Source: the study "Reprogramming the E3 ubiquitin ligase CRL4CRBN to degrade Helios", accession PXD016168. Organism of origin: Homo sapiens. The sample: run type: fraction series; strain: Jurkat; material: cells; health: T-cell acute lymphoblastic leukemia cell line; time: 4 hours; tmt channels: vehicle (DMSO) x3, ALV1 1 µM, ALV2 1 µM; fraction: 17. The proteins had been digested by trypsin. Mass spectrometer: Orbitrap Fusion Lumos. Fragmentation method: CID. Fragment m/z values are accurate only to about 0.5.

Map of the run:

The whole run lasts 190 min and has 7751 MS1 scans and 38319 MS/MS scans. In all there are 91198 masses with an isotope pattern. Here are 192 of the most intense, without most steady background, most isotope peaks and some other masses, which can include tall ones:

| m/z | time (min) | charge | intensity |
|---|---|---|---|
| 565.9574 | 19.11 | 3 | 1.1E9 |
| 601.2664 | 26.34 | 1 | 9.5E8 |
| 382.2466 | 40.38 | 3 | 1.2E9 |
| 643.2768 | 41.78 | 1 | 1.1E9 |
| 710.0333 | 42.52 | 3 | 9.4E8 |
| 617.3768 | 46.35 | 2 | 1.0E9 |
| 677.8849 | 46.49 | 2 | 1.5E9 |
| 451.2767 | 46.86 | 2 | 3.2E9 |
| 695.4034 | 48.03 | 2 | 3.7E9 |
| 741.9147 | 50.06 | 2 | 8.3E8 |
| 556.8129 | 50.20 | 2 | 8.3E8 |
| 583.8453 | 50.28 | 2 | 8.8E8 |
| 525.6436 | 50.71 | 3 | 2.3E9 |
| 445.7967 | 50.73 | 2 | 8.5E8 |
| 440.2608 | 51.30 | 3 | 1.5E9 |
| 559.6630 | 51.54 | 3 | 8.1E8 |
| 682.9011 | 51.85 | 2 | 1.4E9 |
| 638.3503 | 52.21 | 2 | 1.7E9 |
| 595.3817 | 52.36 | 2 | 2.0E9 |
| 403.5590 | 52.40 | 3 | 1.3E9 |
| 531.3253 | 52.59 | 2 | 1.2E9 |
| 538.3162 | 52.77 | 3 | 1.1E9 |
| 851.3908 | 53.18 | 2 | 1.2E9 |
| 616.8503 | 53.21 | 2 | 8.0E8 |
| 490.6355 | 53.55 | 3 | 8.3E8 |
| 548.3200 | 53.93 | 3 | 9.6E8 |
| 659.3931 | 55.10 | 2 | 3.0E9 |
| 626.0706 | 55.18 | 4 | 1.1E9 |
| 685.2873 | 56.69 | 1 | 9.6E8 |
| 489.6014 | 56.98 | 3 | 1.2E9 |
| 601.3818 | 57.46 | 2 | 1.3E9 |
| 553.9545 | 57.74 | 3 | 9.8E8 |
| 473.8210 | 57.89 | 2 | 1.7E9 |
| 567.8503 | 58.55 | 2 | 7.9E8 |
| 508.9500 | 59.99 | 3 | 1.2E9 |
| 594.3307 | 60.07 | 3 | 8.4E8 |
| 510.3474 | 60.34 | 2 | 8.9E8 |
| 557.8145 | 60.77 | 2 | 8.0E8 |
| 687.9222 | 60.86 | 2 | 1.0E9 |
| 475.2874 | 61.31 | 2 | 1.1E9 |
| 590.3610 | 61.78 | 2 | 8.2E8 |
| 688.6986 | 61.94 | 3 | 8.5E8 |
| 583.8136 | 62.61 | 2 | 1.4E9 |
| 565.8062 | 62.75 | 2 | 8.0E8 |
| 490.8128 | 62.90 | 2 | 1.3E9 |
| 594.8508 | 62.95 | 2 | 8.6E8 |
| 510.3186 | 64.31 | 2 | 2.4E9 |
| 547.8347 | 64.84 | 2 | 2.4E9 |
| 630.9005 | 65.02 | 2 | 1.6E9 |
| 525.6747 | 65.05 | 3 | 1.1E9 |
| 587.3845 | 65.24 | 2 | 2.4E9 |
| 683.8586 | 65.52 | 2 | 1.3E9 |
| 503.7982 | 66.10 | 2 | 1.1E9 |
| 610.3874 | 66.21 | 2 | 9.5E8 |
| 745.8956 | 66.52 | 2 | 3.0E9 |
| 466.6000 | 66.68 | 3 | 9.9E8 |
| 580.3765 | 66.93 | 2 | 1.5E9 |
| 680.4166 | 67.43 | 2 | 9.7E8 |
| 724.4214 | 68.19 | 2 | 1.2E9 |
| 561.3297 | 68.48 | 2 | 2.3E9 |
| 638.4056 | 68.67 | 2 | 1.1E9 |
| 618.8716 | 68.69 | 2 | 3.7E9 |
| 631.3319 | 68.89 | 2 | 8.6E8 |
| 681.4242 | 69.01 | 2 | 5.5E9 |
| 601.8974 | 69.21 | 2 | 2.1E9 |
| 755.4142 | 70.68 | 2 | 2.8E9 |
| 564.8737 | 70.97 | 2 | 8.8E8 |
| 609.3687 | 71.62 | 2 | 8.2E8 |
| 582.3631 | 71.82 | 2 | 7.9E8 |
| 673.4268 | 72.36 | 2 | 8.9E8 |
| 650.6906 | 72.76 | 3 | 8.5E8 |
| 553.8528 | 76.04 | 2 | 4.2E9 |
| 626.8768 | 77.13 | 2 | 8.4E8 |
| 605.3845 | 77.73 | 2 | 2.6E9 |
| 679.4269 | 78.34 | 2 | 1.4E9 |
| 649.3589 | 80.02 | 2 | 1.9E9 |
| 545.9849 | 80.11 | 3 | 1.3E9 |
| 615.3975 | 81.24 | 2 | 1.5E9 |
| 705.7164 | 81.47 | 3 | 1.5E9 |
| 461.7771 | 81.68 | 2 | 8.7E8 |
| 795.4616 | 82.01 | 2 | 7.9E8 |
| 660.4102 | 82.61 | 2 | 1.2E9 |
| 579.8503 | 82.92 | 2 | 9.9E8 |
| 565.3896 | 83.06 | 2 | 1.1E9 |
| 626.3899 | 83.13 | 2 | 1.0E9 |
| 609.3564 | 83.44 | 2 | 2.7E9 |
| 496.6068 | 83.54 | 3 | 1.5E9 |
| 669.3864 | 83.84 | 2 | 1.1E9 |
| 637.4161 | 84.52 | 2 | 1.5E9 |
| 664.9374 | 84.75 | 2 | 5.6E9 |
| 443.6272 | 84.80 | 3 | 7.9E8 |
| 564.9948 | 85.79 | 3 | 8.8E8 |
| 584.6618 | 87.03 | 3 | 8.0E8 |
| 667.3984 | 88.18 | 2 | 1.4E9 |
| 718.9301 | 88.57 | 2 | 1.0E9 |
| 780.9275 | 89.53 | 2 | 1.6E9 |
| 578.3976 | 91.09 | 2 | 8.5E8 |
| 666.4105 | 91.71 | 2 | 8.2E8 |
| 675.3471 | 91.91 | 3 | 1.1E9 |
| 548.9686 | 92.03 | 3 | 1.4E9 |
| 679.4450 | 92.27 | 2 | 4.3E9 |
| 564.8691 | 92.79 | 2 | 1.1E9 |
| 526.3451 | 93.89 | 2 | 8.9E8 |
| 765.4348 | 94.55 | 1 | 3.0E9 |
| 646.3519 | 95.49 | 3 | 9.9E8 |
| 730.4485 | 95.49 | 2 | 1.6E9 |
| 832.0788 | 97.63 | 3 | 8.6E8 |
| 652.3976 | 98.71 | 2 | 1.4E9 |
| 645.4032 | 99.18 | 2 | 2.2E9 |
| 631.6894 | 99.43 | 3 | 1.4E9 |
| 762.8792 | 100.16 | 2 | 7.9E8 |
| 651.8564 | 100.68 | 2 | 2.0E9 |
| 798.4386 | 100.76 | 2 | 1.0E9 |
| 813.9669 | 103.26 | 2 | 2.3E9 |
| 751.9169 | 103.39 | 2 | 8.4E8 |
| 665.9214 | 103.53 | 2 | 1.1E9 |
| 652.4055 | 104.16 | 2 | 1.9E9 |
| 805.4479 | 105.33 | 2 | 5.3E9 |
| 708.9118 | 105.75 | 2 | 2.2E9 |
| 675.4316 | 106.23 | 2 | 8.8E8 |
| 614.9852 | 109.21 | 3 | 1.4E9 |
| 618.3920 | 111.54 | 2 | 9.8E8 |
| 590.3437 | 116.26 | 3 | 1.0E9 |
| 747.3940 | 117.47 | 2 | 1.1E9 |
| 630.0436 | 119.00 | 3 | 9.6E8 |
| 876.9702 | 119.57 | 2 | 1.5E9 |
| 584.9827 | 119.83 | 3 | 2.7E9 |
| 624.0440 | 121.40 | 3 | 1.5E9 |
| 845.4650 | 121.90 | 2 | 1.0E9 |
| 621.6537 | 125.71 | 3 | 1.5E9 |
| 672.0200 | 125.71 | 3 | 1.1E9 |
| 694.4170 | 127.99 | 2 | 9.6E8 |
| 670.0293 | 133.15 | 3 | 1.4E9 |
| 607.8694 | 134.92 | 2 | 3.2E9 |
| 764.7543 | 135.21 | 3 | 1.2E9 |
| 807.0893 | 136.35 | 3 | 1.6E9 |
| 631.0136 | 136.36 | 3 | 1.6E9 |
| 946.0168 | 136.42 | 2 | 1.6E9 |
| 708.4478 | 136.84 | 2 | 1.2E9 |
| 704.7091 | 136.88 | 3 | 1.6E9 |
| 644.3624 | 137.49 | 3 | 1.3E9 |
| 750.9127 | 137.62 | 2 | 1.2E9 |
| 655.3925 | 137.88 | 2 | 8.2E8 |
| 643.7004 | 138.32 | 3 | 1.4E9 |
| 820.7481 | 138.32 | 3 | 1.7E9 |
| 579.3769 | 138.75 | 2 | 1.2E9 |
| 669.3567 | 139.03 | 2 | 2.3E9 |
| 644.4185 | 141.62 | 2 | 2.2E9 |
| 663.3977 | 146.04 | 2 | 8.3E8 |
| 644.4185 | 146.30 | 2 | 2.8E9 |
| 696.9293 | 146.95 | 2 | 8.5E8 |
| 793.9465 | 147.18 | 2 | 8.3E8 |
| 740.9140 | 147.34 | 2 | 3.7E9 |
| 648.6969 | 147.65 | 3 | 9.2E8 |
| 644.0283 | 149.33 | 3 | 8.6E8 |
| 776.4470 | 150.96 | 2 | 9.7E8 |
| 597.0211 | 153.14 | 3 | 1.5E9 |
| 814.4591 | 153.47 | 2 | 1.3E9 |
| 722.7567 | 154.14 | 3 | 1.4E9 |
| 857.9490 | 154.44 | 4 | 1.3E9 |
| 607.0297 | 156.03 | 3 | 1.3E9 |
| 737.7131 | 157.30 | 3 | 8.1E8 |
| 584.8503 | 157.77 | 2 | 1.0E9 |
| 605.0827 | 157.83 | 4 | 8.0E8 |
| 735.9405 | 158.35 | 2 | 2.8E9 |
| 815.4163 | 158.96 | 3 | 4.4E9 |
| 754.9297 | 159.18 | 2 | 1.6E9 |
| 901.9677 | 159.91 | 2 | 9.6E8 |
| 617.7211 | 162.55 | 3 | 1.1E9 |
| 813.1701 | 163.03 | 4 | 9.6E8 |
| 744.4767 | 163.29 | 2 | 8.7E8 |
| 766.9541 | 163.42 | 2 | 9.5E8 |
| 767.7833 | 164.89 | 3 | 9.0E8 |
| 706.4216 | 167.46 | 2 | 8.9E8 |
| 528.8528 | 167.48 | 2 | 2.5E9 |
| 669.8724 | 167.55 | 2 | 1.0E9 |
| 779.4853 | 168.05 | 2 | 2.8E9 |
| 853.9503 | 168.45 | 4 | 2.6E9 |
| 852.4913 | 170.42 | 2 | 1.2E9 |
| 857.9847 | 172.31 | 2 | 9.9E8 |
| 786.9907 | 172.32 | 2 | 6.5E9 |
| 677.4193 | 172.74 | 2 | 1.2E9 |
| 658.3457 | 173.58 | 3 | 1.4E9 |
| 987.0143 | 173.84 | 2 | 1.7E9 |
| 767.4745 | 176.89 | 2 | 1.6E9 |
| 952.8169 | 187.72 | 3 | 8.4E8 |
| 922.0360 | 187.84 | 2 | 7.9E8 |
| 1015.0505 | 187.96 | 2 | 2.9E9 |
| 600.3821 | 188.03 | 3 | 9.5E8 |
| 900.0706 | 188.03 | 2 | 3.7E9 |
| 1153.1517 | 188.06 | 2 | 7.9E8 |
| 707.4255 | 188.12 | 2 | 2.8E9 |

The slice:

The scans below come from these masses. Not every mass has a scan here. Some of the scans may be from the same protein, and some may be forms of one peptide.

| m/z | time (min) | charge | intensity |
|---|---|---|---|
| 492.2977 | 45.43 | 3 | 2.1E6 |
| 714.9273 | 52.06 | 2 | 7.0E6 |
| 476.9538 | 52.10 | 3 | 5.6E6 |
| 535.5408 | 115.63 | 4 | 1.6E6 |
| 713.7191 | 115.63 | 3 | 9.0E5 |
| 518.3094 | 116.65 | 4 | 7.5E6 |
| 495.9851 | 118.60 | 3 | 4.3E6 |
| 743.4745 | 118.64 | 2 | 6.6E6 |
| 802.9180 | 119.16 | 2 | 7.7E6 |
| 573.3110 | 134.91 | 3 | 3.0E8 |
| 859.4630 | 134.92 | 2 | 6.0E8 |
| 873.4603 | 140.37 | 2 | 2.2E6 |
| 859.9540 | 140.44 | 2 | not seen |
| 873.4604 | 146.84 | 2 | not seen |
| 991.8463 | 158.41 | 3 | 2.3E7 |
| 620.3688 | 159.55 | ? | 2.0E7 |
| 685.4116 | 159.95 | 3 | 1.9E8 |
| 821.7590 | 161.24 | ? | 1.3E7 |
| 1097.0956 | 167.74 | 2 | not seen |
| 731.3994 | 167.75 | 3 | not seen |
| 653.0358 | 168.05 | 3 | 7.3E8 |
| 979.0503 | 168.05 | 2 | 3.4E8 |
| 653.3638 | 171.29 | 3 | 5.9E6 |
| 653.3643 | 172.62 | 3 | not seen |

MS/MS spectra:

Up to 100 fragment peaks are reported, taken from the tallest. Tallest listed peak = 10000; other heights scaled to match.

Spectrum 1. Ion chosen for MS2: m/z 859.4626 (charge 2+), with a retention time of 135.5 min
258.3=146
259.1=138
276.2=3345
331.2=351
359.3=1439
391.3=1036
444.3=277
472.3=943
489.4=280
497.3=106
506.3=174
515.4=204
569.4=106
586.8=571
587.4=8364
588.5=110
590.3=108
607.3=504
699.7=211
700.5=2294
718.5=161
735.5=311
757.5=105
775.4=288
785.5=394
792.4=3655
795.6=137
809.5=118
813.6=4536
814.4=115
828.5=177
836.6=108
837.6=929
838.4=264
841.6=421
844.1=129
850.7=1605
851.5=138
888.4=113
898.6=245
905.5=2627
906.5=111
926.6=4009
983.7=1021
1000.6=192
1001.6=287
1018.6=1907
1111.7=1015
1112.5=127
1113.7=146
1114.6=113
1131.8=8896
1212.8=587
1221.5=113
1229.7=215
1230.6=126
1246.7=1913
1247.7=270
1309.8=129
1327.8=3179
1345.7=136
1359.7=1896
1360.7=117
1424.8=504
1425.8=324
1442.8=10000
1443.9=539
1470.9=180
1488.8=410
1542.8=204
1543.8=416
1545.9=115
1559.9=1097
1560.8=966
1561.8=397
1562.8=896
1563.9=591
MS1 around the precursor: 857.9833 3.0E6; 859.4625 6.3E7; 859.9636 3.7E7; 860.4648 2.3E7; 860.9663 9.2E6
Peak assignments: 276.2 y2 +TR, 391.3 y3 +D, 506.3 y4 +D, 607.3 y5 +T, 735.5 y6 +Q, 792.4 y7 +G, 905.5 y8 +L, 1018.6 y9 +L, 1131.8 y10 +L, 1246.7 y11 +D, 1359.7 y12 +I, 359.3 b1 +[TMT6plex]-E, 472.3 b2 +I, 587.4 b3 +D, 700.5 b4 +L, 813.6 b5 +L, 926.6 b6 +L, 983.7 b7 +G, 1111.7 b8 +Q, 1212.8 b9 +T, 1327.8 b10 +D, 1442.8 b11 +D, 1543.8 b12 +T, 489.4 y4-NH3, 775.4 y7-NH3, 1001.6 y9-NH3, 1229.7 y11-NH3, 795.6 b5-H2O, 1309.8 b10-H2O, 1424.8 b11-H2O, 331.2 a1, 785.5 a5, 850.7 precursor-H2O²⁺, 588.5 b3 iso1, 814.4 b5 iso1, 906.5 y8 iso1, 1230.6 y11-NH3 iso1, 1247.7 y11 iso1, 1360.7 y12 iso1, 1443.9 b11 iso1
Rank 1: [TMT6plex]-EIDLLLGQTDDTR
Estimated confidence: 99%
Protein: U5 small nuclear ribonucleoprotein 200 kDa helicase (SNRNP200, O75643)

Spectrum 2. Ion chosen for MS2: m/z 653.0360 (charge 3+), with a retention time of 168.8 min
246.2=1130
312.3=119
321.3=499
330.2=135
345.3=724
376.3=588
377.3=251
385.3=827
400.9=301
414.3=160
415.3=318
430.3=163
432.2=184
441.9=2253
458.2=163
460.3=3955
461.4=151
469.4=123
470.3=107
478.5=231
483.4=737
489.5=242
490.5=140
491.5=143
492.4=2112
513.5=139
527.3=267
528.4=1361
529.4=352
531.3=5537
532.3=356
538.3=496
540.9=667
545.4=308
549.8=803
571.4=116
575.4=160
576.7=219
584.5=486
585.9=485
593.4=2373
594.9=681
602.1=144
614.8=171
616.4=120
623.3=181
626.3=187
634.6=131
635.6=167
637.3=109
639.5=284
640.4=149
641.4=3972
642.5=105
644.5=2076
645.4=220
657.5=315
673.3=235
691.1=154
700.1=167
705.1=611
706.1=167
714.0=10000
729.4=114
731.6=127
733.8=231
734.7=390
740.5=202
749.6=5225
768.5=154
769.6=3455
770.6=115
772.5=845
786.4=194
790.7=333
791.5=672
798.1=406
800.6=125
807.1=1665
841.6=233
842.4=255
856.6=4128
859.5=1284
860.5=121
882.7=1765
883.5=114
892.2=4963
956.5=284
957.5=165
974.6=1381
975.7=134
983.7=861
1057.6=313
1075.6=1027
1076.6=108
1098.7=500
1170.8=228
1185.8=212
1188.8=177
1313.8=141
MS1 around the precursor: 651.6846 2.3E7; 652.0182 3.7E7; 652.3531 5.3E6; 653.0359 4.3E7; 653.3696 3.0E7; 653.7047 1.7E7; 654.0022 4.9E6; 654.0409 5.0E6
Peak assignments: 246.2 y2 +AR, 345.3 y3 +V, 460.3 y4 +D, 531.3 y5 +A, 644.5 y6 +I, 772.5 y7 +Q, 859.5 y8 +S, 974.6 y9 +D, 1075.6 y10 +T, 538.3 y10²⁺, 594.9 y11²⁺ +L, 415.3 b2 +[TMT6plex]-NA, 528.4 b3 +L, 641.4 b4 +L, 769.6 b5 +Q, 385.3 b5²⁺, 882.7 b6 +L, 441.9 b6²⁺, 983.7 b7 +T, 492.4 b7²⁺, 1098.7 b8 +D, 549.8 b8²⁺, 1185.8 b9 +S, 593.4 b9²⁺, 657.5 b10²⁺ +Q, 714.0 b11²⁺ +I, 749.6 b12²⁺ +A, 807.1 b13²⁺ +D, 856.6 b14²⁺ +V, 892.2 b15²⁺ +A, 956.5 y9-H2O, 1057.6 y10-H2O, 585.9 y11-H2O²⁺, 540.9 b8-H2O²⁺, 584.5 b9-H2O²⁺, 705.1 b11-H2O²⁺, 740.5 b12-H2O²⁺, 798.1 b13-H2O²⁺, 461.4 y4 iso1, 532.3 y5 iso1, 642.5 b4 iso1, 645.4 y6 iso1, 770.6 b5 iso1, 860.5 y8 iso1, 883.5 b6 iso1, 957.5 y9-H2O iso1, 975.7 y9 iso1, 1076.6 y10 iso1
Rank 1: [TMT6plex]-NALLQLTDSQIADVAR
Estimated confidence: 99%
Protein: U5 small nuclear ribonucleoprotein 200 kDa helicase (SNRNP200, O75643)

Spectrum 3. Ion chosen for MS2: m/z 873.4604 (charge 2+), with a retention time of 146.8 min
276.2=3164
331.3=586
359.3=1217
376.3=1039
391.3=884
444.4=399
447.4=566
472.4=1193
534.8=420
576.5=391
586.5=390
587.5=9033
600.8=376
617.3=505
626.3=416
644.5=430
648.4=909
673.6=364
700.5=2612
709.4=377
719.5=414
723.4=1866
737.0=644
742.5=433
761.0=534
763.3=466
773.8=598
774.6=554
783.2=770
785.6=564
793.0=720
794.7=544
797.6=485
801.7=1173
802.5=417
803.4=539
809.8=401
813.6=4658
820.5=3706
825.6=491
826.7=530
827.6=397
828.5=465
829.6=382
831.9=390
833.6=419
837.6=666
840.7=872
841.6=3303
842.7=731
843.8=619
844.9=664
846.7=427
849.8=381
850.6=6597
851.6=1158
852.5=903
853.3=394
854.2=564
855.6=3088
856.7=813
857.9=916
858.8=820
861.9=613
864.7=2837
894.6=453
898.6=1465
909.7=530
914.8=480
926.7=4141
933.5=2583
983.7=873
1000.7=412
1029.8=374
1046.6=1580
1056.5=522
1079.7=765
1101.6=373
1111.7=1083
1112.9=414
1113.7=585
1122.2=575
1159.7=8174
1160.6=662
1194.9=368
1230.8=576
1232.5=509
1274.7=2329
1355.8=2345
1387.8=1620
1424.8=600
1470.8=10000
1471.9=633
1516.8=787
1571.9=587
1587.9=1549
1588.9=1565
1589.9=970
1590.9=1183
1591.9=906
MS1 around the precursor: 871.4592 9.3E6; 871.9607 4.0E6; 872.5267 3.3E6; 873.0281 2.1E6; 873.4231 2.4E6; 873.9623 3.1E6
Compared with scan 1, the neutral mass is about 28.00 Da heavier. The peaks in common include scan 1's b3, b4, b5, b6, b7, b8, y2 and y3. Moved by the same mass: that scan's b10 to 1355.8, b11 to 1470.8, b12 to 1571.9, y6 to 763.3, y7 to 820.5.
Peak assignments: 276.2 y2 +TR, 391.3 y3 +D, 763.3 y6 +QT[Formyl]D, 820.5 y7 +G, 933.5 y8 +L, 1046.6 y9 +L, 1159.7 y10 +L, 1274.7 y11 +D, 1387.8 y12 +I, 359.3 b1 +[TMT6plex]-E, 472.4 b2 +I, 587.5 b3 +D, 700.5 b4 +L, 813.6 b5 +L, 926.7 b6 +L, 983.7 b7 +G, 1111.7 b8 +Q, 1355.8 b10 +T[Formyl]D, 1470.8 b11 +D, 1571.9 b12 +T, 617.3 y5-H2O, 803.4 y7-NH3, 331.3 a1, 444.4 a2, 785.6 a5, 864.7 precursor-H2O²⁺, 1112.9 b8 iso1, 1160.6 y10 iso1, 1471.9 b11 iso1
Rank 1: [TMT6plex]-EIDLLLGQT[Formyl]DDTR
Estimated confidence: 85%
Other possibilities: none of these - 15%
Protein: U5 small nuclear ribonucleoprotein 200 kDa helicase (SNRNP200, O75643)

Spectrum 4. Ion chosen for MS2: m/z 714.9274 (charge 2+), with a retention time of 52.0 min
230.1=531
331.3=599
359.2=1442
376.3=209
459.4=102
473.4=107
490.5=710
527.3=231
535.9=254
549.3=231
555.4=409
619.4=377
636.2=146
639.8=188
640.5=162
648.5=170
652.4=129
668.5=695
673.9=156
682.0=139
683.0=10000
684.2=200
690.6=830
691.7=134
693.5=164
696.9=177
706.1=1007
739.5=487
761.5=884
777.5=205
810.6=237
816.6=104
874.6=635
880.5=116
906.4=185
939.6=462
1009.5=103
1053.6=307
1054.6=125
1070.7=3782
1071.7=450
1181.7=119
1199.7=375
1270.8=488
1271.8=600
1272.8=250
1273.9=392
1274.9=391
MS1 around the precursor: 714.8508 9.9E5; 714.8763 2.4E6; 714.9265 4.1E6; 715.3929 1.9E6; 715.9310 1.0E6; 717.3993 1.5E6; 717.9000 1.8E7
Peak assignments: 376.3 y1 +K[TMT6plex], 490.5 y2 +N, 619.4 y3 +E, 690.6 y4 +A, 761.5 y5 +A, 874.6 y6 +L, 1070.7 y8 +PV, 535.9 y8²⁺, 359.2 b1 +[TMT6plex]-E, 555.4 b3 +PV, 668.5 b4 +L, 739.5 b5 +A, 810.6 b6 +A, 939.6 b7 +E, 1053.6 b8 +N, 331.3 a1, 706.1 precursor-H2O²⁺, 691.7 y4 iso1, 1054.6 b8 iso1, 1071.7 y8 iso1
Rank 1: [TMT6plex]-EPVLAAENK[TMT6plex]
Estimated confidence: 99%
Protein: DNA-dependent metalloprotease SPRTN (SPRTN, Q9H040)

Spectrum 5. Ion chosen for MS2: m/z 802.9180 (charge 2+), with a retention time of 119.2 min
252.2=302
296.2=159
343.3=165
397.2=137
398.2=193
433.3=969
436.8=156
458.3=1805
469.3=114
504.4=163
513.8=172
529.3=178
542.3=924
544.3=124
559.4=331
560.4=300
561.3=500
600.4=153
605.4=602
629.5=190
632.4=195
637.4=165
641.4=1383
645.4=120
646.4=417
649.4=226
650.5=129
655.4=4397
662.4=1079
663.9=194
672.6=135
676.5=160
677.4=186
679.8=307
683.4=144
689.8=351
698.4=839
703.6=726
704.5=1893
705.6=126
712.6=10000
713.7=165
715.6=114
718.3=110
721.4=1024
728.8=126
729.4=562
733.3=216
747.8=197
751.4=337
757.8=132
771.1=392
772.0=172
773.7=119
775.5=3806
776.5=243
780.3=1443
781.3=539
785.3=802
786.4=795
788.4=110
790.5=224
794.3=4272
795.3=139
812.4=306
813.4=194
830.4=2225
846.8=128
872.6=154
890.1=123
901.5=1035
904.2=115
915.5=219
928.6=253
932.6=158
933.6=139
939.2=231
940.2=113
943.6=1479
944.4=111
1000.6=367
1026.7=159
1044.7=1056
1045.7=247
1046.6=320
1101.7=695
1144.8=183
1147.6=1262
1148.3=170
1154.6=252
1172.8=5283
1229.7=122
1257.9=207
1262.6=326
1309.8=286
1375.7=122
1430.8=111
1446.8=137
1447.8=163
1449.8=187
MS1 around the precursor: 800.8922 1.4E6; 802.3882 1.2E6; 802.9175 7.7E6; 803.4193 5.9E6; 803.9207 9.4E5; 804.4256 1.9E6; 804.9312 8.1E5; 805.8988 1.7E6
Peak assignments: 433.3 y3 +HNY, 561.3 y5 +GA, 662.4 y6 +T, 733.3 y7 +A, 830.4 y8 +P, 901.5 y9 +A, 1000.6 y10 +V, 1147.6 y11 +F, 1262.6 y12 +D, 458.3 b2 +[TMT6plex]-LD, 605.4 b3 +F, 704.5 b4 +V, 775.5 b5 +A, 943.6 b7 +PA, 1044.7 b8 +T, 1101.7 b9 +G, 1172.8 b10 +A, 1309.8 b11 +H, 655.4 b11²⁺, 712.6 b12²⁺ +N, 812.4 y8-H2O, 1154.6 b10-H2O, 794.3 precursor-H2O²⁺, 705.6 b4 iso1, 776.5 b5 iso1, 944.4 b7 iso1, 1045.7 b8 iso1
Rank 1: [TMT6plex]-LDFVAPATGAHNY
Estimated confidence: 99%
Protein: U5 small nuclear ribonucleoprotein 200 kDa helicase (SNRNP200, O75643)

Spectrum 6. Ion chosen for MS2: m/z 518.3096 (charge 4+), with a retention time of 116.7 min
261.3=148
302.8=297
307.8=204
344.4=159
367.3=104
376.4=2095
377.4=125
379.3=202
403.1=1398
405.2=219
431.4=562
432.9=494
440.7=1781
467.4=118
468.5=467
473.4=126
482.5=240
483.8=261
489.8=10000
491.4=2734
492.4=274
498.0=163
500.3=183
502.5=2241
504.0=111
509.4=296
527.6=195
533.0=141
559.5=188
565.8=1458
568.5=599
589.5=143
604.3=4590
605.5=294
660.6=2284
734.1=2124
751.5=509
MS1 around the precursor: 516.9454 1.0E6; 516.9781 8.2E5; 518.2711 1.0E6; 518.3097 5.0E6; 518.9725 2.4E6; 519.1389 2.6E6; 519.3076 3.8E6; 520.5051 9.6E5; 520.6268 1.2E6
Peak assignments: 376.4 y1 +K[TMT6plex], 491.4 y2 +D, 302.8 y3²⁺ +L, 751.5 y4 +M[Oxidation], 432.9 y5²⁺ +L, 468.5 y6²⁺ +A, 307.8 b3²⁺ +[TMT6plex]-RLD, 568.5 b8²⁺, 403.1 b9³⁺ +A, 660.6 b10²⁺ +L, 440.7 b10³⁺, 734.1 b11²⁺ +M[Oxidation], 489.8 b11³⁺, 565.8 b13³⁺ +LD, 604.3 y3 or b9²⁺, 377.4 y1 iso1, 492.4 y2 iso1
Rank 1: [TMT6plex]-RLDLVHTAALM[Oxidation]LDK[TMT6plex]
Estimated confidence: 99%
Protein: U5 small nuclear ribonucleoprotein 200 kDa helicase (SNRNP200, O75643)

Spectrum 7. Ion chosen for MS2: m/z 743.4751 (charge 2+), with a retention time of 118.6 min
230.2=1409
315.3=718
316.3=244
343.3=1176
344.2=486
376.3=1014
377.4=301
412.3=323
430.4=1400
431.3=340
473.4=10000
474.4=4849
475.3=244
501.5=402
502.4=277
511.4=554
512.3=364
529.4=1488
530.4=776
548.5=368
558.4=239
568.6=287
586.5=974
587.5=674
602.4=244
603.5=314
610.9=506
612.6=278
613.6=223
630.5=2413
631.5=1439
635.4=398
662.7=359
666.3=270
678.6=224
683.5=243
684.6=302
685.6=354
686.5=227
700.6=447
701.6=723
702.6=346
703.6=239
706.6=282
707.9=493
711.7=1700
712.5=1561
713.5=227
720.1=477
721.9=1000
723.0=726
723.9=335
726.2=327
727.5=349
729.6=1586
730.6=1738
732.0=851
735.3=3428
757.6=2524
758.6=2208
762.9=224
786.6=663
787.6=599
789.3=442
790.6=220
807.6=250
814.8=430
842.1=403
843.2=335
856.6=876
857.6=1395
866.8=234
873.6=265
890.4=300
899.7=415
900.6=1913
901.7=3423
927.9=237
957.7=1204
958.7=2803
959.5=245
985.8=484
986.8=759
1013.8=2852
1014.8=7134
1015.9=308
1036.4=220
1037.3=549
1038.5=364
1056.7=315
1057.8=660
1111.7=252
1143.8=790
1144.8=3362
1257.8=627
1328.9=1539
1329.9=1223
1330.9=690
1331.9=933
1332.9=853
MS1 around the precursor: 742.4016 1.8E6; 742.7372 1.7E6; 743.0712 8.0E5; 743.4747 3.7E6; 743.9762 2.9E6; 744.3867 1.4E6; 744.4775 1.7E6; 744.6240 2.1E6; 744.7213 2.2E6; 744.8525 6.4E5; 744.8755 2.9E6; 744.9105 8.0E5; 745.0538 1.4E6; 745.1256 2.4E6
Peak assignments: 376.3 y1 +K[TMT6plex], 473.4 y2 +P, 586.5 y3 +I, 700.6 y4 +N, 757.6 y5 +G, 856.6 y6 +V, 957.7 y7 +T, 1056.7 y8 +V, 1143.8 y9 +S, 343.3 b1 +[TMT6plex]-I, 430.4 b2 +S, 529.4 b3 +V, 630.5 b4 +T, 729.6 b5 +V, 786.6 b6 +G, 900.6 b7 +N, 1013.8 b8 +I, 683.5 y4-NH3, 412.3 b2-H2O, 511.4 b3-H2O, 612.6 b4-H2O, 315.3 a1, 501.5 a3, 602.4 a4, 701.6 a5, 377.4 y1 iso1, 431.3 b2 iso1
Rank 1: [TMT6plex]-ISVTVGNIPK[TMT6plex]
Estimated confidence: 99%
Protein: DNA-dependent metalloprotease SPRTN (SPRTN, Q9H040)

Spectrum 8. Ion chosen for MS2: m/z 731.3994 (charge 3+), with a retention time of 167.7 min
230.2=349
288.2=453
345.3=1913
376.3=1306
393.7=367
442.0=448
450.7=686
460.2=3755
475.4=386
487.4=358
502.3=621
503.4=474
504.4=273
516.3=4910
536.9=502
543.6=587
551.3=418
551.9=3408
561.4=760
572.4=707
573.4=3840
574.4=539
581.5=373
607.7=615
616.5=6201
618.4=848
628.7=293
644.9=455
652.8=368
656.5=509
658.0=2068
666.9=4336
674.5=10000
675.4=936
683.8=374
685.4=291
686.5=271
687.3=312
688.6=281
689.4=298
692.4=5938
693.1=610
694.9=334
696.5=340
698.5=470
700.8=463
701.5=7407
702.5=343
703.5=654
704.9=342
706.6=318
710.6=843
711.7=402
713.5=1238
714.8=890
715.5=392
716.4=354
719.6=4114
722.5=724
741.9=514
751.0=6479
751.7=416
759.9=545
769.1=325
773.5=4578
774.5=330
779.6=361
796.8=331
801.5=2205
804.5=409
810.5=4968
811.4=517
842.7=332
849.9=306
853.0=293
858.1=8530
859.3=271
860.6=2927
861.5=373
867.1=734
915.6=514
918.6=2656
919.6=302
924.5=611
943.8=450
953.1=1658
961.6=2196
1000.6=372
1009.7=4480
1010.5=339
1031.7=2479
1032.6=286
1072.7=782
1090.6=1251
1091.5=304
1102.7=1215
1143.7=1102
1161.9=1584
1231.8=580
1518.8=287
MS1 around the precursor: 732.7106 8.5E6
Peak assignments: 288.2 y2 +IR, 345.3 y3 +G, 460.2 y4 +D, 573.4 y5 +I, 674.5 y6 +T, 773.5 y7 +V, 860.6 y8 +S, 961.6 y9 +T, 1090.6 y10 +E, 581.5 y11²⁺ +A, 694.9 y13²⁺ +NI, 703.5 b4, 804.5 b5 +T, 918.6 b6 +N, 1031.7 b7 +I, 516.3 b7²⁺, 1102.7 b8 +A, 551.9 b8²⁺, 1231.8 b9 +E, 666.9 b10²⁺ +T, 710.6 b11²⁺ +S, 1518.8 b12 +V, 810.5 b13²⁺ +T, 867.1 b14²⁺ +I, 924.5 b15²⁺ +D, 953.1 b16²⁺ +G, 1009.7 b17²⁺ +I, 656.5 y6-H2O, 1072.7 y10-H2O, 1143.7 y11-H2O, 685.4 b4-H2O, 658.0 b10-H2O²⁺, 701.5 b11-H2O²⁺, 751.0 b12-H2O²⁺, 801.5 b13-H2O²⁺, 858.1 b14-H2O²⁺, 475.4 a2, 616.5 b3 or b9²⁺, 574.4 y5 iso1, 675.4 y6 iso1, 774.5 y7 iso1, 861.5 y8 iso1, 919.6 b6 iso1, 1032.6 b7 iso1, 1091.5 y10 iso1
Rank 1: [TMT6plex]-C[Carbamidomethyl]ILSTNIAETSVTIDGIR
Estimated confidence: 99%
Protein: Probable ATP-dependent RNA helicase DHX34 (DHX34, Q14147)

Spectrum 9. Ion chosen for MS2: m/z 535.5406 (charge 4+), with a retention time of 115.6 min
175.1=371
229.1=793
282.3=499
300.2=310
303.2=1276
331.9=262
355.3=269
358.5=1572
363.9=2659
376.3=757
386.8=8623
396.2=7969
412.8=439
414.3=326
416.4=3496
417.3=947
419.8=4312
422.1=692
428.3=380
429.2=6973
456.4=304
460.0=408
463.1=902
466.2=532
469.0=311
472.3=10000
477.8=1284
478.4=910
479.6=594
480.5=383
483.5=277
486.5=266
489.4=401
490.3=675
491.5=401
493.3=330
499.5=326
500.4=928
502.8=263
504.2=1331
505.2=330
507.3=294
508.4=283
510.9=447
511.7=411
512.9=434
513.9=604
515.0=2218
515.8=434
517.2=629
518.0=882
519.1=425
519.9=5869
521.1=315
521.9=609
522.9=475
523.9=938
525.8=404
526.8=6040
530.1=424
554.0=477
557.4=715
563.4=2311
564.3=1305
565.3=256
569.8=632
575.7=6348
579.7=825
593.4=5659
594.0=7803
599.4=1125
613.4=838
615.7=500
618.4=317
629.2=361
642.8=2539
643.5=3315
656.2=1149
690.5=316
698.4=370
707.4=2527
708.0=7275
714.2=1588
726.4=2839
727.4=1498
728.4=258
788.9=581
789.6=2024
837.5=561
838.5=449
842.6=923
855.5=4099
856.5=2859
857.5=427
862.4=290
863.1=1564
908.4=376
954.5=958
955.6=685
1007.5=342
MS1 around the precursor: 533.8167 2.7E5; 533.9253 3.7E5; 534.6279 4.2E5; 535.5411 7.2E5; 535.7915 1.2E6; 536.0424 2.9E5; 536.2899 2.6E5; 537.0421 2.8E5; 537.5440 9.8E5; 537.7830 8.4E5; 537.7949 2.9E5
Peak assignments: 175.1 y1 +R, 303.2 y2 +Q, 416.4 y3 +L, 563.4 y4 +M[Oxidation], 726.4 y5 +Y, 363.9 y5²⁺, 855.5 y6 +E, 954.5 y7 +V, 477.8 y7²⁺, 842.6 y13²⁺, 456.4 b2 +[TMT6plex]-LL, 690.5 b4 +PH, 358.5 b7³⁺ +MHN, 593.4 b8²⁺ +I, 396.2 b8³⁺, 642.8 b9²⁺ +V, 429.2 b9³⁺, 707.4 b10²⁺ +E, 472.3 b10³⁺, 526.8 b11³⁺ +Y, 575.7 b12³⁺ +M[Oxidation], 613.4 b13³⁺ +L, 417.3 y3 iso1, 727.4 y5 iso1, 856.5 y6 iso1, 955.6 y7 iso1
Rank 1: [TMT6plex]-LLPHMHNIVEYM[Oxidation]LQR
Estimated confidence: 99%
Protein: Transportin-1 (TNPO1, Q92973)

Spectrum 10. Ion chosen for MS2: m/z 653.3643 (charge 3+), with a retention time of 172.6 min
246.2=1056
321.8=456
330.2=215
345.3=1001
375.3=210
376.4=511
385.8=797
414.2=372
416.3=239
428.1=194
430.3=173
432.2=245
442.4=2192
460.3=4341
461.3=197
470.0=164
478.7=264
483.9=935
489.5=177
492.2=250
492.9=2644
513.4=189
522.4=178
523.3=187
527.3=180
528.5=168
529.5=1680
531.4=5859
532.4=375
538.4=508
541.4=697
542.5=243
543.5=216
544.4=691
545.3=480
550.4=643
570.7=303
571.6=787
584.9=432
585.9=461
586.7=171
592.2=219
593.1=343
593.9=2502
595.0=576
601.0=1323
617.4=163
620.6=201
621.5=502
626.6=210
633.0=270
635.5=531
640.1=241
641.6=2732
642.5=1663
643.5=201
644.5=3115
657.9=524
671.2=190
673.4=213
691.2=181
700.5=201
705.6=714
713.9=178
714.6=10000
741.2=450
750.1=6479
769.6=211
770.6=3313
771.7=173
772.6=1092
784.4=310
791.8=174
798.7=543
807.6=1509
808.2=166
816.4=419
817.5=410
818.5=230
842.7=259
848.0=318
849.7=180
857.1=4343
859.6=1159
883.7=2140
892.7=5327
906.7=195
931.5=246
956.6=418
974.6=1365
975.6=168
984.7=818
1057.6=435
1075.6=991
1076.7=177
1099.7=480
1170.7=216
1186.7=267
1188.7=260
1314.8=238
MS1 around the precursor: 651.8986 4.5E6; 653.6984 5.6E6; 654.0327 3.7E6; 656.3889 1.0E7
Compared with scan 2, the neutral mass is about 0.98 Da heavier. The peaks in common include scan 2's y4, y5, y6, y7, y8, y9, y10 and y10²⁺.
Peak assignments: 246.2 y2 +AR, 460.3 y4 +DV, 531.4 y5 +A, 644.5 y6 +I, 772.6 y7 +Q, 859.6 y8 +S, 974.6 y9 +D, 1075.6 y10 +T, 538.4 y10²⁺, 1188.7 y11 +L, 416.3 b2 +[TMT6plex]-N[Deamidated]A, 529.5 b3 +L, 770.6 b5 +LQ, 883.7 b6 +L, 984.7 b7 +T, 492.9 b7²⁺, 1099.7 b8 +D, 550.4 b8²⁺, 1186.7 b9 +S, 593.9 b9²⁺, 1314.8 b10 +Q, 657.9 b10²⁺, 714.6 b11²⁺ +I, 750.1 b12²⁺ +A, 857.1 b14²⁺ +DV, 892.7 b15²⁺ +A, 626.6 y6-H2O, 1057.6 y10-H2O, 1170.7 y11-H2O, 541.4 b8-H2O²⁺, 345.3 y3 or b1, 442.4 y4-H2O or b6²⁺, 807.6 y15²⁺ or b13²⁺, 461.3 y4 iso1, 532.4 y5 iso1, 771.7 b5 iso1, 975.6 y9 iso1, 1076.7 y10 iso1
Rank 1: [TMT6plex]-N[Deamidated]ALLQLTDSQIADVAR
Estimated confidence: 90%
Protein: U5 small nuclear ribonucleoprotein 200 kDa helicase (SNRNP200, O75643)

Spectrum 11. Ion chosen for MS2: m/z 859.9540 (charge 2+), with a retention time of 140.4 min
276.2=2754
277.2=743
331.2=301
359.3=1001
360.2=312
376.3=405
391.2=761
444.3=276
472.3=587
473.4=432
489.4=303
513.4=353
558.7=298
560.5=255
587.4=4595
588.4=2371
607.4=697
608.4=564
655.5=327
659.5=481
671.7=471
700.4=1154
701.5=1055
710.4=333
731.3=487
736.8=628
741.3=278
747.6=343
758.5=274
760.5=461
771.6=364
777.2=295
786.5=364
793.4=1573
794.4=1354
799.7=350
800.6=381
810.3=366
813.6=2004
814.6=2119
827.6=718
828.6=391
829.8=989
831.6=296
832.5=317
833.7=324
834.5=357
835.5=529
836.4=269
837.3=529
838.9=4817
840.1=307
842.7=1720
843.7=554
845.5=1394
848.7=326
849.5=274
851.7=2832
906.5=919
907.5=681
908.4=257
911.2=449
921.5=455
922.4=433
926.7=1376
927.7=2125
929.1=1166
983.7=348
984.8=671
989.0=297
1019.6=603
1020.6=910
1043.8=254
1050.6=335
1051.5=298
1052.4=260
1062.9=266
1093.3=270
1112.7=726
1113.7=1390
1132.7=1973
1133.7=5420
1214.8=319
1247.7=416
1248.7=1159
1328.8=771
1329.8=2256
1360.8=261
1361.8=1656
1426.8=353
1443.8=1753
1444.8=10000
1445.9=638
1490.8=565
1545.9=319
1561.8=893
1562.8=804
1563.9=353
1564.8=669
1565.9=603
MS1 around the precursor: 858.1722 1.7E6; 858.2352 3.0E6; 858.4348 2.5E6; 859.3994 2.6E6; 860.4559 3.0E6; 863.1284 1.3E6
Relative to scan 1, the neutral mass is about 0.98 Da heavier. Recurring here: that scan's b3, b4, b5, b6, b7, y2, y3 and y5.
Peak assignments: 276.2 y2 +TR, 391.2 y3 +D, 607.4 y5 +TD, 793.4 y7 +GQ[Deamidated], 906.5 y8 +L, 1019.6 y9 +L, 1132.7 y10 +L, 1247.7 y11 +D, 1360.8 y12 +I, 359.3 b1 +[TMT6plex]-E, 472.3 b2 +I, 587.4 b3 +D, 700.4 b4 +L, 813.6 b5 +L, 926.7 b6 +L, 983.7 b7 +G, 1112.7 b8 +Q[Deamidated], 1328.8 b10 +TD, 1443.8 b11 +D, 1426.8 b11-NH3, 331.2 a1, 444.3 a2, 360.2 b1 iso1, 588.4 b3 iso1, 907.5 y8 iso1
Rank 1: [TMT6plex]-EIDLLLGQ[Deamidated]TDDTR
Estimated confidence: 98%
Protein: U5 small nuclear ribonucleoprotein 200 kDa helicase (SNRNP200, O75643)

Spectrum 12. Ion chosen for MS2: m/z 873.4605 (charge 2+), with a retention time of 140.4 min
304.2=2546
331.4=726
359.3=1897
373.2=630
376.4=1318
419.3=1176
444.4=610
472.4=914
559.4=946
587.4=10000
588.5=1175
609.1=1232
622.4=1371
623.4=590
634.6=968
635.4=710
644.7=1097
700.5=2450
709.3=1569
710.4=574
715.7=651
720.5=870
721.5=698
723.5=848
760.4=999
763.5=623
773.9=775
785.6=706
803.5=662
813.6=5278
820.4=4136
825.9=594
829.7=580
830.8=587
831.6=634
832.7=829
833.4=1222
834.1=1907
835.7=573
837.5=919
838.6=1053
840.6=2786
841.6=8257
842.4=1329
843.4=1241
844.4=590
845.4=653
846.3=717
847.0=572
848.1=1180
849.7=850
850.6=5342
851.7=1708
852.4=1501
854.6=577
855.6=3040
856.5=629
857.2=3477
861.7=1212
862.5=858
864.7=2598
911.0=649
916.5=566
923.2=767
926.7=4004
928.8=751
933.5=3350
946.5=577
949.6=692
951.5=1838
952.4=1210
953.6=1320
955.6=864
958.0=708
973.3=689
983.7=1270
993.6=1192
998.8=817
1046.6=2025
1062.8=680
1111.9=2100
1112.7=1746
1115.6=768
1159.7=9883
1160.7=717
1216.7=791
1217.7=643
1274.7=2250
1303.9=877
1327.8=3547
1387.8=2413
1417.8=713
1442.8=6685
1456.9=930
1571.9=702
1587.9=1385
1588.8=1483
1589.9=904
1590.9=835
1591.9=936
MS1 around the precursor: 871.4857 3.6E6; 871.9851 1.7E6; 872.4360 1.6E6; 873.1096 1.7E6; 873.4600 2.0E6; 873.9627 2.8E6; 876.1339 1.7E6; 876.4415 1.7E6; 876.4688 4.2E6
Same precursor as scan 3, but 6 min earlier. A modification may sit on another residue here, which would move the fragments between the two sites. The peaks in common include scan 3's b12, y6, y7, y8, y9, y10, y11 and y12.
Peak assignments: 304.2 y2 +T[Formyl]R, 419.3 y3 +D, 635.4 y5 +TD, 763.5 y6 +Q, 820.4 y7 +G, 933.5 y8 +L, 1046.6 y9 +L, 1159.7 y10 +L, 1274.7 y11 +D, 1387.8 y12 +I, 359.3 b1 +[TMT6plex]-E, 472.4 b2 +I, 587.4 b3 +D, 700.5 b4 +L, 813.6 b5 +L, 926.7 b6 +L, 983.7 b7 +G, 1111.9 b8 +Q, 1327.8 b10 +TD, 1442.8 b11 +D, 1571.9 b12 +T[Formyl], 373.2 y6-H2O²⁺, 803.5 y7-NH3, 916.5 y8-NH3, 331.4 a1, 444.4 a2, 559.4 a3, 785.6 a5, 864.7 precursor-H2O²⁺, 588.5 b3 iso1, 1112.7 b8 iso1, 1160.7 y10 iso1
Rank 1: [TMT6plex]-EIDLLLGQTDDT[Formyl]R
Estimated confidence: 90%
Protein: U5 small nuclear ribonucleoprotein 200 kDa helicase (SNRNP200, O75643)

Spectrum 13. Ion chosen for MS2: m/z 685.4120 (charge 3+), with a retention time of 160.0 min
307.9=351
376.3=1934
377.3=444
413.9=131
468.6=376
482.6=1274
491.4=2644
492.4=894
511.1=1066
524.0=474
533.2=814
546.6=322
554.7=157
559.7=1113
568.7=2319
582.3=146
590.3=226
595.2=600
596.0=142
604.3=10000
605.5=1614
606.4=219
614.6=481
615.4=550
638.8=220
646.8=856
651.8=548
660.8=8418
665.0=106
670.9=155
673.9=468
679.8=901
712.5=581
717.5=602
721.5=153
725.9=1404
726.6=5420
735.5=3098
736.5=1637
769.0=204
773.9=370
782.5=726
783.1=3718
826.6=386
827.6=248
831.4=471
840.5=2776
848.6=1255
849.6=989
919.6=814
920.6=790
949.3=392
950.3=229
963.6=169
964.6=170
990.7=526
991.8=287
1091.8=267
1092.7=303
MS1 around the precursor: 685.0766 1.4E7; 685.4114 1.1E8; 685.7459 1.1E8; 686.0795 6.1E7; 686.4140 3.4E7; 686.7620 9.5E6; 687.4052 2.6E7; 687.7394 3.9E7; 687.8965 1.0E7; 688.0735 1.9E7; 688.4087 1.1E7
Relative to scan 6, this peptide measures about 16.00 Da lighter. Recurring here: scan 6's b3²⁺, b8²⁺, b10²⁺, y1 and y2. Shifted by that mass, divided by the ion's charge: scan 6's b11²⁺ to 725.9, y4 to 735.5.
Peak assignments: 376.3 y1 +K[TMT6plex], 491.4 y2 +D, 735.5 y4 +ML, 848.6 y5 +L, 919.6 y6 +A, 990.7 y7 +A, 1091.8 y8 +T, 546.6 y8²⁺, 614.6 b3 +[TMT6plex]-RLD, 307.9 b3²⁺, 826.6 b5 +LV, 482.6 b6²⁺ +H, 533.2 b7²⁺ +T, 568.7 b8²⁺ +A, 660.8 b10²⁺ +AL, 725.9 b11²⁺ +M, 782.5 b12²⁺ +L, 524.0 b7-H2O²⁺, 604.3 y3 or b9²⁺, 679.8 precursor-H2O³⁺, 377.3 y1 iso1, 492.4 y2 iso1, 736.5 y4 iso1, 827.6 b5 iso1, 991.8 y7 iso1
Rank 1: [TMT6plex]-RLDLVHTAALMLDK[TMT6plex]
Estimated confidence: 99%
Protein: U5 small nuclear ribonucleoprotein 200 kDa helicase (SNRNP200, O75643)

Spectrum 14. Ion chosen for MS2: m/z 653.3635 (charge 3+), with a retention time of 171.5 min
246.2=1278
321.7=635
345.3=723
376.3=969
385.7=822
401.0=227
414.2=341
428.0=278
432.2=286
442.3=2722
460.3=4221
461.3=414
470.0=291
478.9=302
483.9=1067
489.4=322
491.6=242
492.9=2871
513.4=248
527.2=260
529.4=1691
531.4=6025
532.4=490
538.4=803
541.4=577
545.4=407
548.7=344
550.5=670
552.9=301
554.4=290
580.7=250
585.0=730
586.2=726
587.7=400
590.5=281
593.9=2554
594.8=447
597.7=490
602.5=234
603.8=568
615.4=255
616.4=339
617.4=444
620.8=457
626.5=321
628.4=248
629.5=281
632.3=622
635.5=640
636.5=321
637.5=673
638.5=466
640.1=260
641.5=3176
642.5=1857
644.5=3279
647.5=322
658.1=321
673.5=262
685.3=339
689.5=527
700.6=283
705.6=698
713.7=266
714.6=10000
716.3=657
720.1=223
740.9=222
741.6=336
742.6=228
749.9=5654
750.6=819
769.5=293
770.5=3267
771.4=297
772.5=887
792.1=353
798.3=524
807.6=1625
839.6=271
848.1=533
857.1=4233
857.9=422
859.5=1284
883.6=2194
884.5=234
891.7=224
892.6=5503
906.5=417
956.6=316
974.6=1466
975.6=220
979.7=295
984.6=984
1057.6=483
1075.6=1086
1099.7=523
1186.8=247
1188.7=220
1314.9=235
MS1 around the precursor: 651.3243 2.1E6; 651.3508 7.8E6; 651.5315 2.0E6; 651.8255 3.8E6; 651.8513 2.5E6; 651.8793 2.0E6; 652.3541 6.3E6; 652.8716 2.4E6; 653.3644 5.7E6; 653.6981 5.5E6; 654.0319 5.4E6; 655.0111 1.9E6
The same precursor as scan 10. The peaks in common include scan 10's y5, y6, y7, y8, y9, y10, y10²⁺ and y11.
Peak assignments: 246.2 y2 +AR, 460.3 y4 +DV, 531.4 y5 +A, 644.5 y6 +I, 772.5 y7 +Q, 859.5 y8 +S, 974.6 y9 +D, 1075.6 y10 +T, 538.4 y10²⁺, 1188.7 y11 +L, 529.4 b3 +[TMT6plex]-N[Deamidated]AL, 770.5 b5 +LQ, 385.7 b5²⁺, 883.6 b6 +L, 984.6 b7 +T, 492.9 b7²⁺, 1099.7 b8 +D, 1186.8 b9 +S, 593.9 b9²⁺, 1314.9 b10 +Q, 714.6 b11²⁺ +I, 749.9 b12²⁺ +A, 857.1 b14²⁺ +DV, 892.6 b15²⁺ +A, 442.3 y4-H2O or b6²⁺, 807.6 y15²⁺ or b13²⁺, 461.3 y4 iso1, 532.4 y5 iso1, 771.4 b5 iso1, 884.5 b6 iso1, 975.6 y9 iso1
Rank 1: [TMT6plex]-N[Deamidated]ALLQLTDSQIADVAR
Estimated confidence: 98%
Protein: U5 small nuclear ribonucleoprotein 200 kDa helicase (SNRNP200, O75643)

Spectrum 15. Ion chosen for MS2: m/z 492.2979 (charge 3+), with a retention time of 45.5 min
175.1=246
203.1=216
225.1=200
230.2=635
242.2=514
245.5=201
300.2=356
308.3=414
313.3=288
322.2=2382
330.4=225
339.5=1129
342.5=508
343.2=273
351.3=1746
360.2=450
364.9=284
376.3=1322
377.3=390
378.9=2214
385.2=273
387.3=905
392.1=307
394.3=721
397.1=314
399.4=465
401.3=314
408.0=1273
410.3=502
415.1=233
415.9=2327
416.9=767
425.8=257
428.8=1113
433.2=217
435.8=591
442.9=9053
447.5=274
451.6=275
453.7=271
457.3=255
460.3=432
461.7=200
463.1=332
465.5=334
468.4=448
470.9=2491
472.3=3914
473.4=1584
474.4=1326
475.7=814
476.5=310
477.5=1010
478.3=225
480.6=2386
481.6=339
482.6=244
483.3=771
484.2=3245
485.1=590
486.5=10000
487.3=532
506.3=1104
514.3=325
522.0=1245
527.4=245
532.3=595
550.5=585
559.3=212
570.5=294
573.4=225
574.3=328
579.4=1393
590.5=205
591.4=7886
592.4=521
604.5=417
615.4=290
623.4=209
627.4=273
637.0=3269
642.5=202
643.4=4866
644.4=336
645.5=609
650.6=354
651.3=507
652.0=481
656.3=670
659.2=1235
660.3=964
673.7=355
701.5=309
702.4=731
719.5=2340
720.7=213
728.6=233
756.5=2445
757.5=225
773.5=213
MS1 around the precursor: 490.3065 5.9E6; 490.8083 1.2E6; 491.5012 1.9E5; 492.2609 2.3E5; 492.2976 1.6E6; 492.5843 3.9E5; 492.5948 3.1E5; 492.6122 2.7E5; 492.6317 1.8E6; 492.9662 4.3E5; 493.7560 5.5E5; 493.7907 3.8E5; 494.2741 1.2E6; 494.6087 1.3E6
Peak assignments: 376.3 y1 +K[TMT6plex], 591.4 y3 +TN, 719.5 y4 +Q, 343.2 b1 +[TMT6plex]-L, 506.3 b2 +Y, 643.4 b3 +H, 322.2 b3²⁺, 756.5 b4 +L, 378.9 b4²⁺, 442.9 b5²⁺ +Q, 472.3 y2-H2O, 351.3 y4-H2O²⁺, 408.0 y5-H2O²⁺, 615.4 a3, 486.5 precursor-H2O³⁺, 377.3 y1 iso1, 592.4 y3 iso1, 644.4 b3 iso1, 757.5 b4 iso1
Rank 1: [TMT6plex]-LYHLQTNK[TMT6plex]
Estimated confidence: 99%
Protein: Polypeptide N-acetylgalactosaminyltransferase 11 (GALNT11, Q8NCW6)

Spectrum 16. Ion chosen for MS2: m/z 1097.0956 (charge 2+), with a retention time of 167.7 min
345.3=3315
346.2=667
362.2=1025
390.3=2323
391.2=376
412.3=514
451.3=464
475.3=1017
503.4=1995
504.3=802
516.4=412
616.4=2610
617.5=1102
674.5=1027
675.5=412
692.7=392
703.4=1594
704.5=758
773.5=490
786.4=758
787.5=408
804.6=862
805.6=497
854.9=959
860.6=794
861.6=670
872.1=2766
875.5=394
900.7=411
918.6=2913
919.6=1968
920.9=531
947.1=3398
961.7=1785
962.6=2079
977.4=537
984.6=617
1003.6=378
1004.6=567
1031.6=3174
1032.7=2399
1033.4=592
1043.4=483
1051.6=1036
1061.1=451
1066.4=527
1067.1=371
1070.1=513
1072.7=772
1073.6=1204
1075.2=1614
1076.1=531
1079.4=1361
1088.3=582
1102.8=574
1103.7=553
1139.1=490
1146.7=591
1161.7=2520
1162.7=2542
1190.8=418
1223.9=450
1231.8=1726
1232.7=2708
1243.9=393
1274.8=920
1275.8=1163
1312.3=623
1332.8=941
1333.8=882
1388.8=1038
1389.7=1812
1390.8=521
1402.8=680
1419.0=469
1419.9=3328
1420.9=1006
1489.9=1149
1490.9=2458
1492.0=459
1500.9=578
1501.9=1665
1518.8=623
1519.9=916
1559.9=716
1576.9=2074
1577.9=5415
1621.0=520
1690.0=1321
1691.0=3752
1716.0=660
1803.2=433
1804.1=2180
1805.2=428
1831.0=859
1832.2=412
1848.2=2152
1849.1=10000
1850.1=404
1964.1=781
Peak assignments: 345.3 y3 +GIR, 674.5 y6 +TID, 773.5 y7 +V, 860.6 y8 +S, 961.7 y9 +T, 1161.7 y11 +AE, 1274.8 y12 +I, 1388.8 y13 +N, 1489.9 y14 +T, 1576.9 y15 +S, 1690.0 y16 +L, 1803.2 y17 +I, 390.3 b1 +[TMT6plex]-C[Carbamidomethyl], 503.4 b2 +I, 616.4 b3 +L, 703.4 b4 +S, 804.6 b5 +T, 918.6 b6 +N, 1031.6 b7 +I, 1102.8 b8 +A, 1231.8 b9 +E, 1332.8 b10 +T, 1419.9 b11 +S, 1518.8 b12 +V, 1848.2 b15 +TID, 1072.7 y10-H2O, 1073.6 y10-NH3, 1559.9 y15-NH3, 786.4 b5-H2O, 1402.8 b11-NH3, 1500.9 b12-H2O, 1501.9 b12-NH3, 1716.0 b14-NH3, 1831.0 b15-NH3, 362.2 a1, 475.3 a2, 1003.6 a7, 1490.9 a12, 391.2 b1 iso1, 504.3 b2 iso1, 617.5 b3 iso1, 704.5 b4 iso1, 787.5 b5-H2O iso1, 805.6 b5 iso1, 919.6 b6 iso1, 1032.7 b7 iso1, 1333.8 b10 iso1, 1420.9 b11 iso1, 1832.2 b15-NH3 iso1
Rank 1: [TMT6plex]-C[Carbamidomethyl]ILSTNIAETSVTIDGIR as its M+1 isotope
Estimated confidence: 99%
Protein: Probable ATP-dependent RNA helicase DHX34 (DHX34, Q14147)

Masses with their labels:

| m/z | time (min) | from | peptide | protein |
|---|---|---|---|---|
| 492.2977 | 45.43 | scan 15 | [TMT6plex]-LYHLQTNK[TMT6plex] | GALNT11 |
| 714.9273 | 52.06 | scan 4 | [TMT6plex]-EPVLAAENK[TMT6plex] | SPRTN |
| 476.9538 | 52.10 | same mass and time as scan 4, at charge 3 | [TMT6plex]-EPVLAAENK[TMT6plex] | SPRTN |
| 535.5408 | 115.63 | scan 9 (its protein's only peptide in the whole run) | [TMT6plex]-LLPHMHNIVEYM[Oxidation]LQR | TNPO1 (rests on one peptide) |
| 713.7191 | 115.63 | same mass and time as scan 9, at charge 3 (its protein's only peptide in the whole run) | [TMT6plex]-LLPHMHNIVEYM[Oxidation]LQR | TNPO1 (rests on one peptide) |
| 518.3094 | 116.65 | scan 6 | [TMT6plex]-RLDLVHTAALM[Oxidation]LDK[TMT6plex] | SNRNP200 |
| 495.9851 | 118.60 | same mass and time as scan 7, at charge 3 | [TMT6plex]-ISVTVGNIPK[TMT6plex] | SPRTN |
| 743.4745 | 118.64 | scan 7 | [TMT6plex]-ISVTVGNIPK[TMT6plex] | SPRTN |
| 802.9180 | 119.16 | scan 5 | [TMT6plex]-LDFVAPATGAHNY | SNRNP200 |
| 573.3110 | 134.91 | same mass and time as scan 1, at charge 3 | [TMT6plex]-EIDLLLGQTDDTR | SNRNP200 |
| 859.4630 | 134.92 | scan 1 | [TMT6plex]-EIDLLLGQTDDTR | SNRNP200 |
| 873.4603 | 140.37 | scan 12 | [TMT6plex]-EIDLLLGQTDDT[Formyl]R | SNRNP200 |
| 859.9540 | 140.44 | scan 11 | [TMT6plex]-EIDLLLGQ[Deamidated]TDDTR | SNRNP200 |
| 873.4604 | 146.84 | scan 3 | [TMT6plex]-EIDLLLGQT[Formyl]DDTR | SNRNP200 |
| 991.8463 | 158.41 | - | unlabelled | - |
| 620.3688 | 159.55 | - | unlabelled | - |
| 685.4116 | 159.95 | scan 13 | [TMT6plex]-RLDLVHTAALMLDK[TMT6plex] | SNRNP200 |
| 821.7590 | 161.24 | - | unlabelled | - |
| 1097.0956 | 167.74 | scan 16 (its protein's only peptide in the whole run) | [TMT6plex]-C[Carbamidomethyl]ILSTNIAETSVTIDGIR as its M+1 isotope | DHX34 (rests on one peptide) |
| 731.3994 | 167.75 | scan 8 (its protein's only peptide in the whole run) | [TMT6plex]-C[Carbamidomethyl]ILSTNIAETSVTIDGIR | DHX34 (rests on one peptide) |
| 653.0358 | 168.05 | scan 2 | [TMT6plex]-NALLQLTDSQIADVAR | SNRNP200 |
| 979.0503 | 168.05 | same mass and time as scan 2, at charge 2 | [TMT6plex]-NALLQLTDSQIADVAR | SNRNP200 |
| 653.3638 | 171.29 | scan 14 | [TMT6plex]-N[Deamidated]ALLQLTDSQIADVAR | SNRNP200 |
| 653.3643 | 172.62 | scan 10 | [TMT6plex]-N[Deamidated]ALLQLTDSQIADVAR | SNRNP200 |

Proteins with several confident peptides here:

- Scans 1, 2, 3, 5, 6, 10, 11, 12, 13 and 14: 4 peptides of U5 small nuclear ribonucleoprotein 200 kDa helicase (SNRNP200, O75643). These scans cover residues 156-168, 953-966, 1994-2009 and 2092-2104 of its 2136 residues.
- Scans 4 and 7: 2 peptides of DNA-dependent metalloprotease SPRTN (SPRTN, Q9H040). These scans cover residues 231-239 and 352-361 of its 489 residues.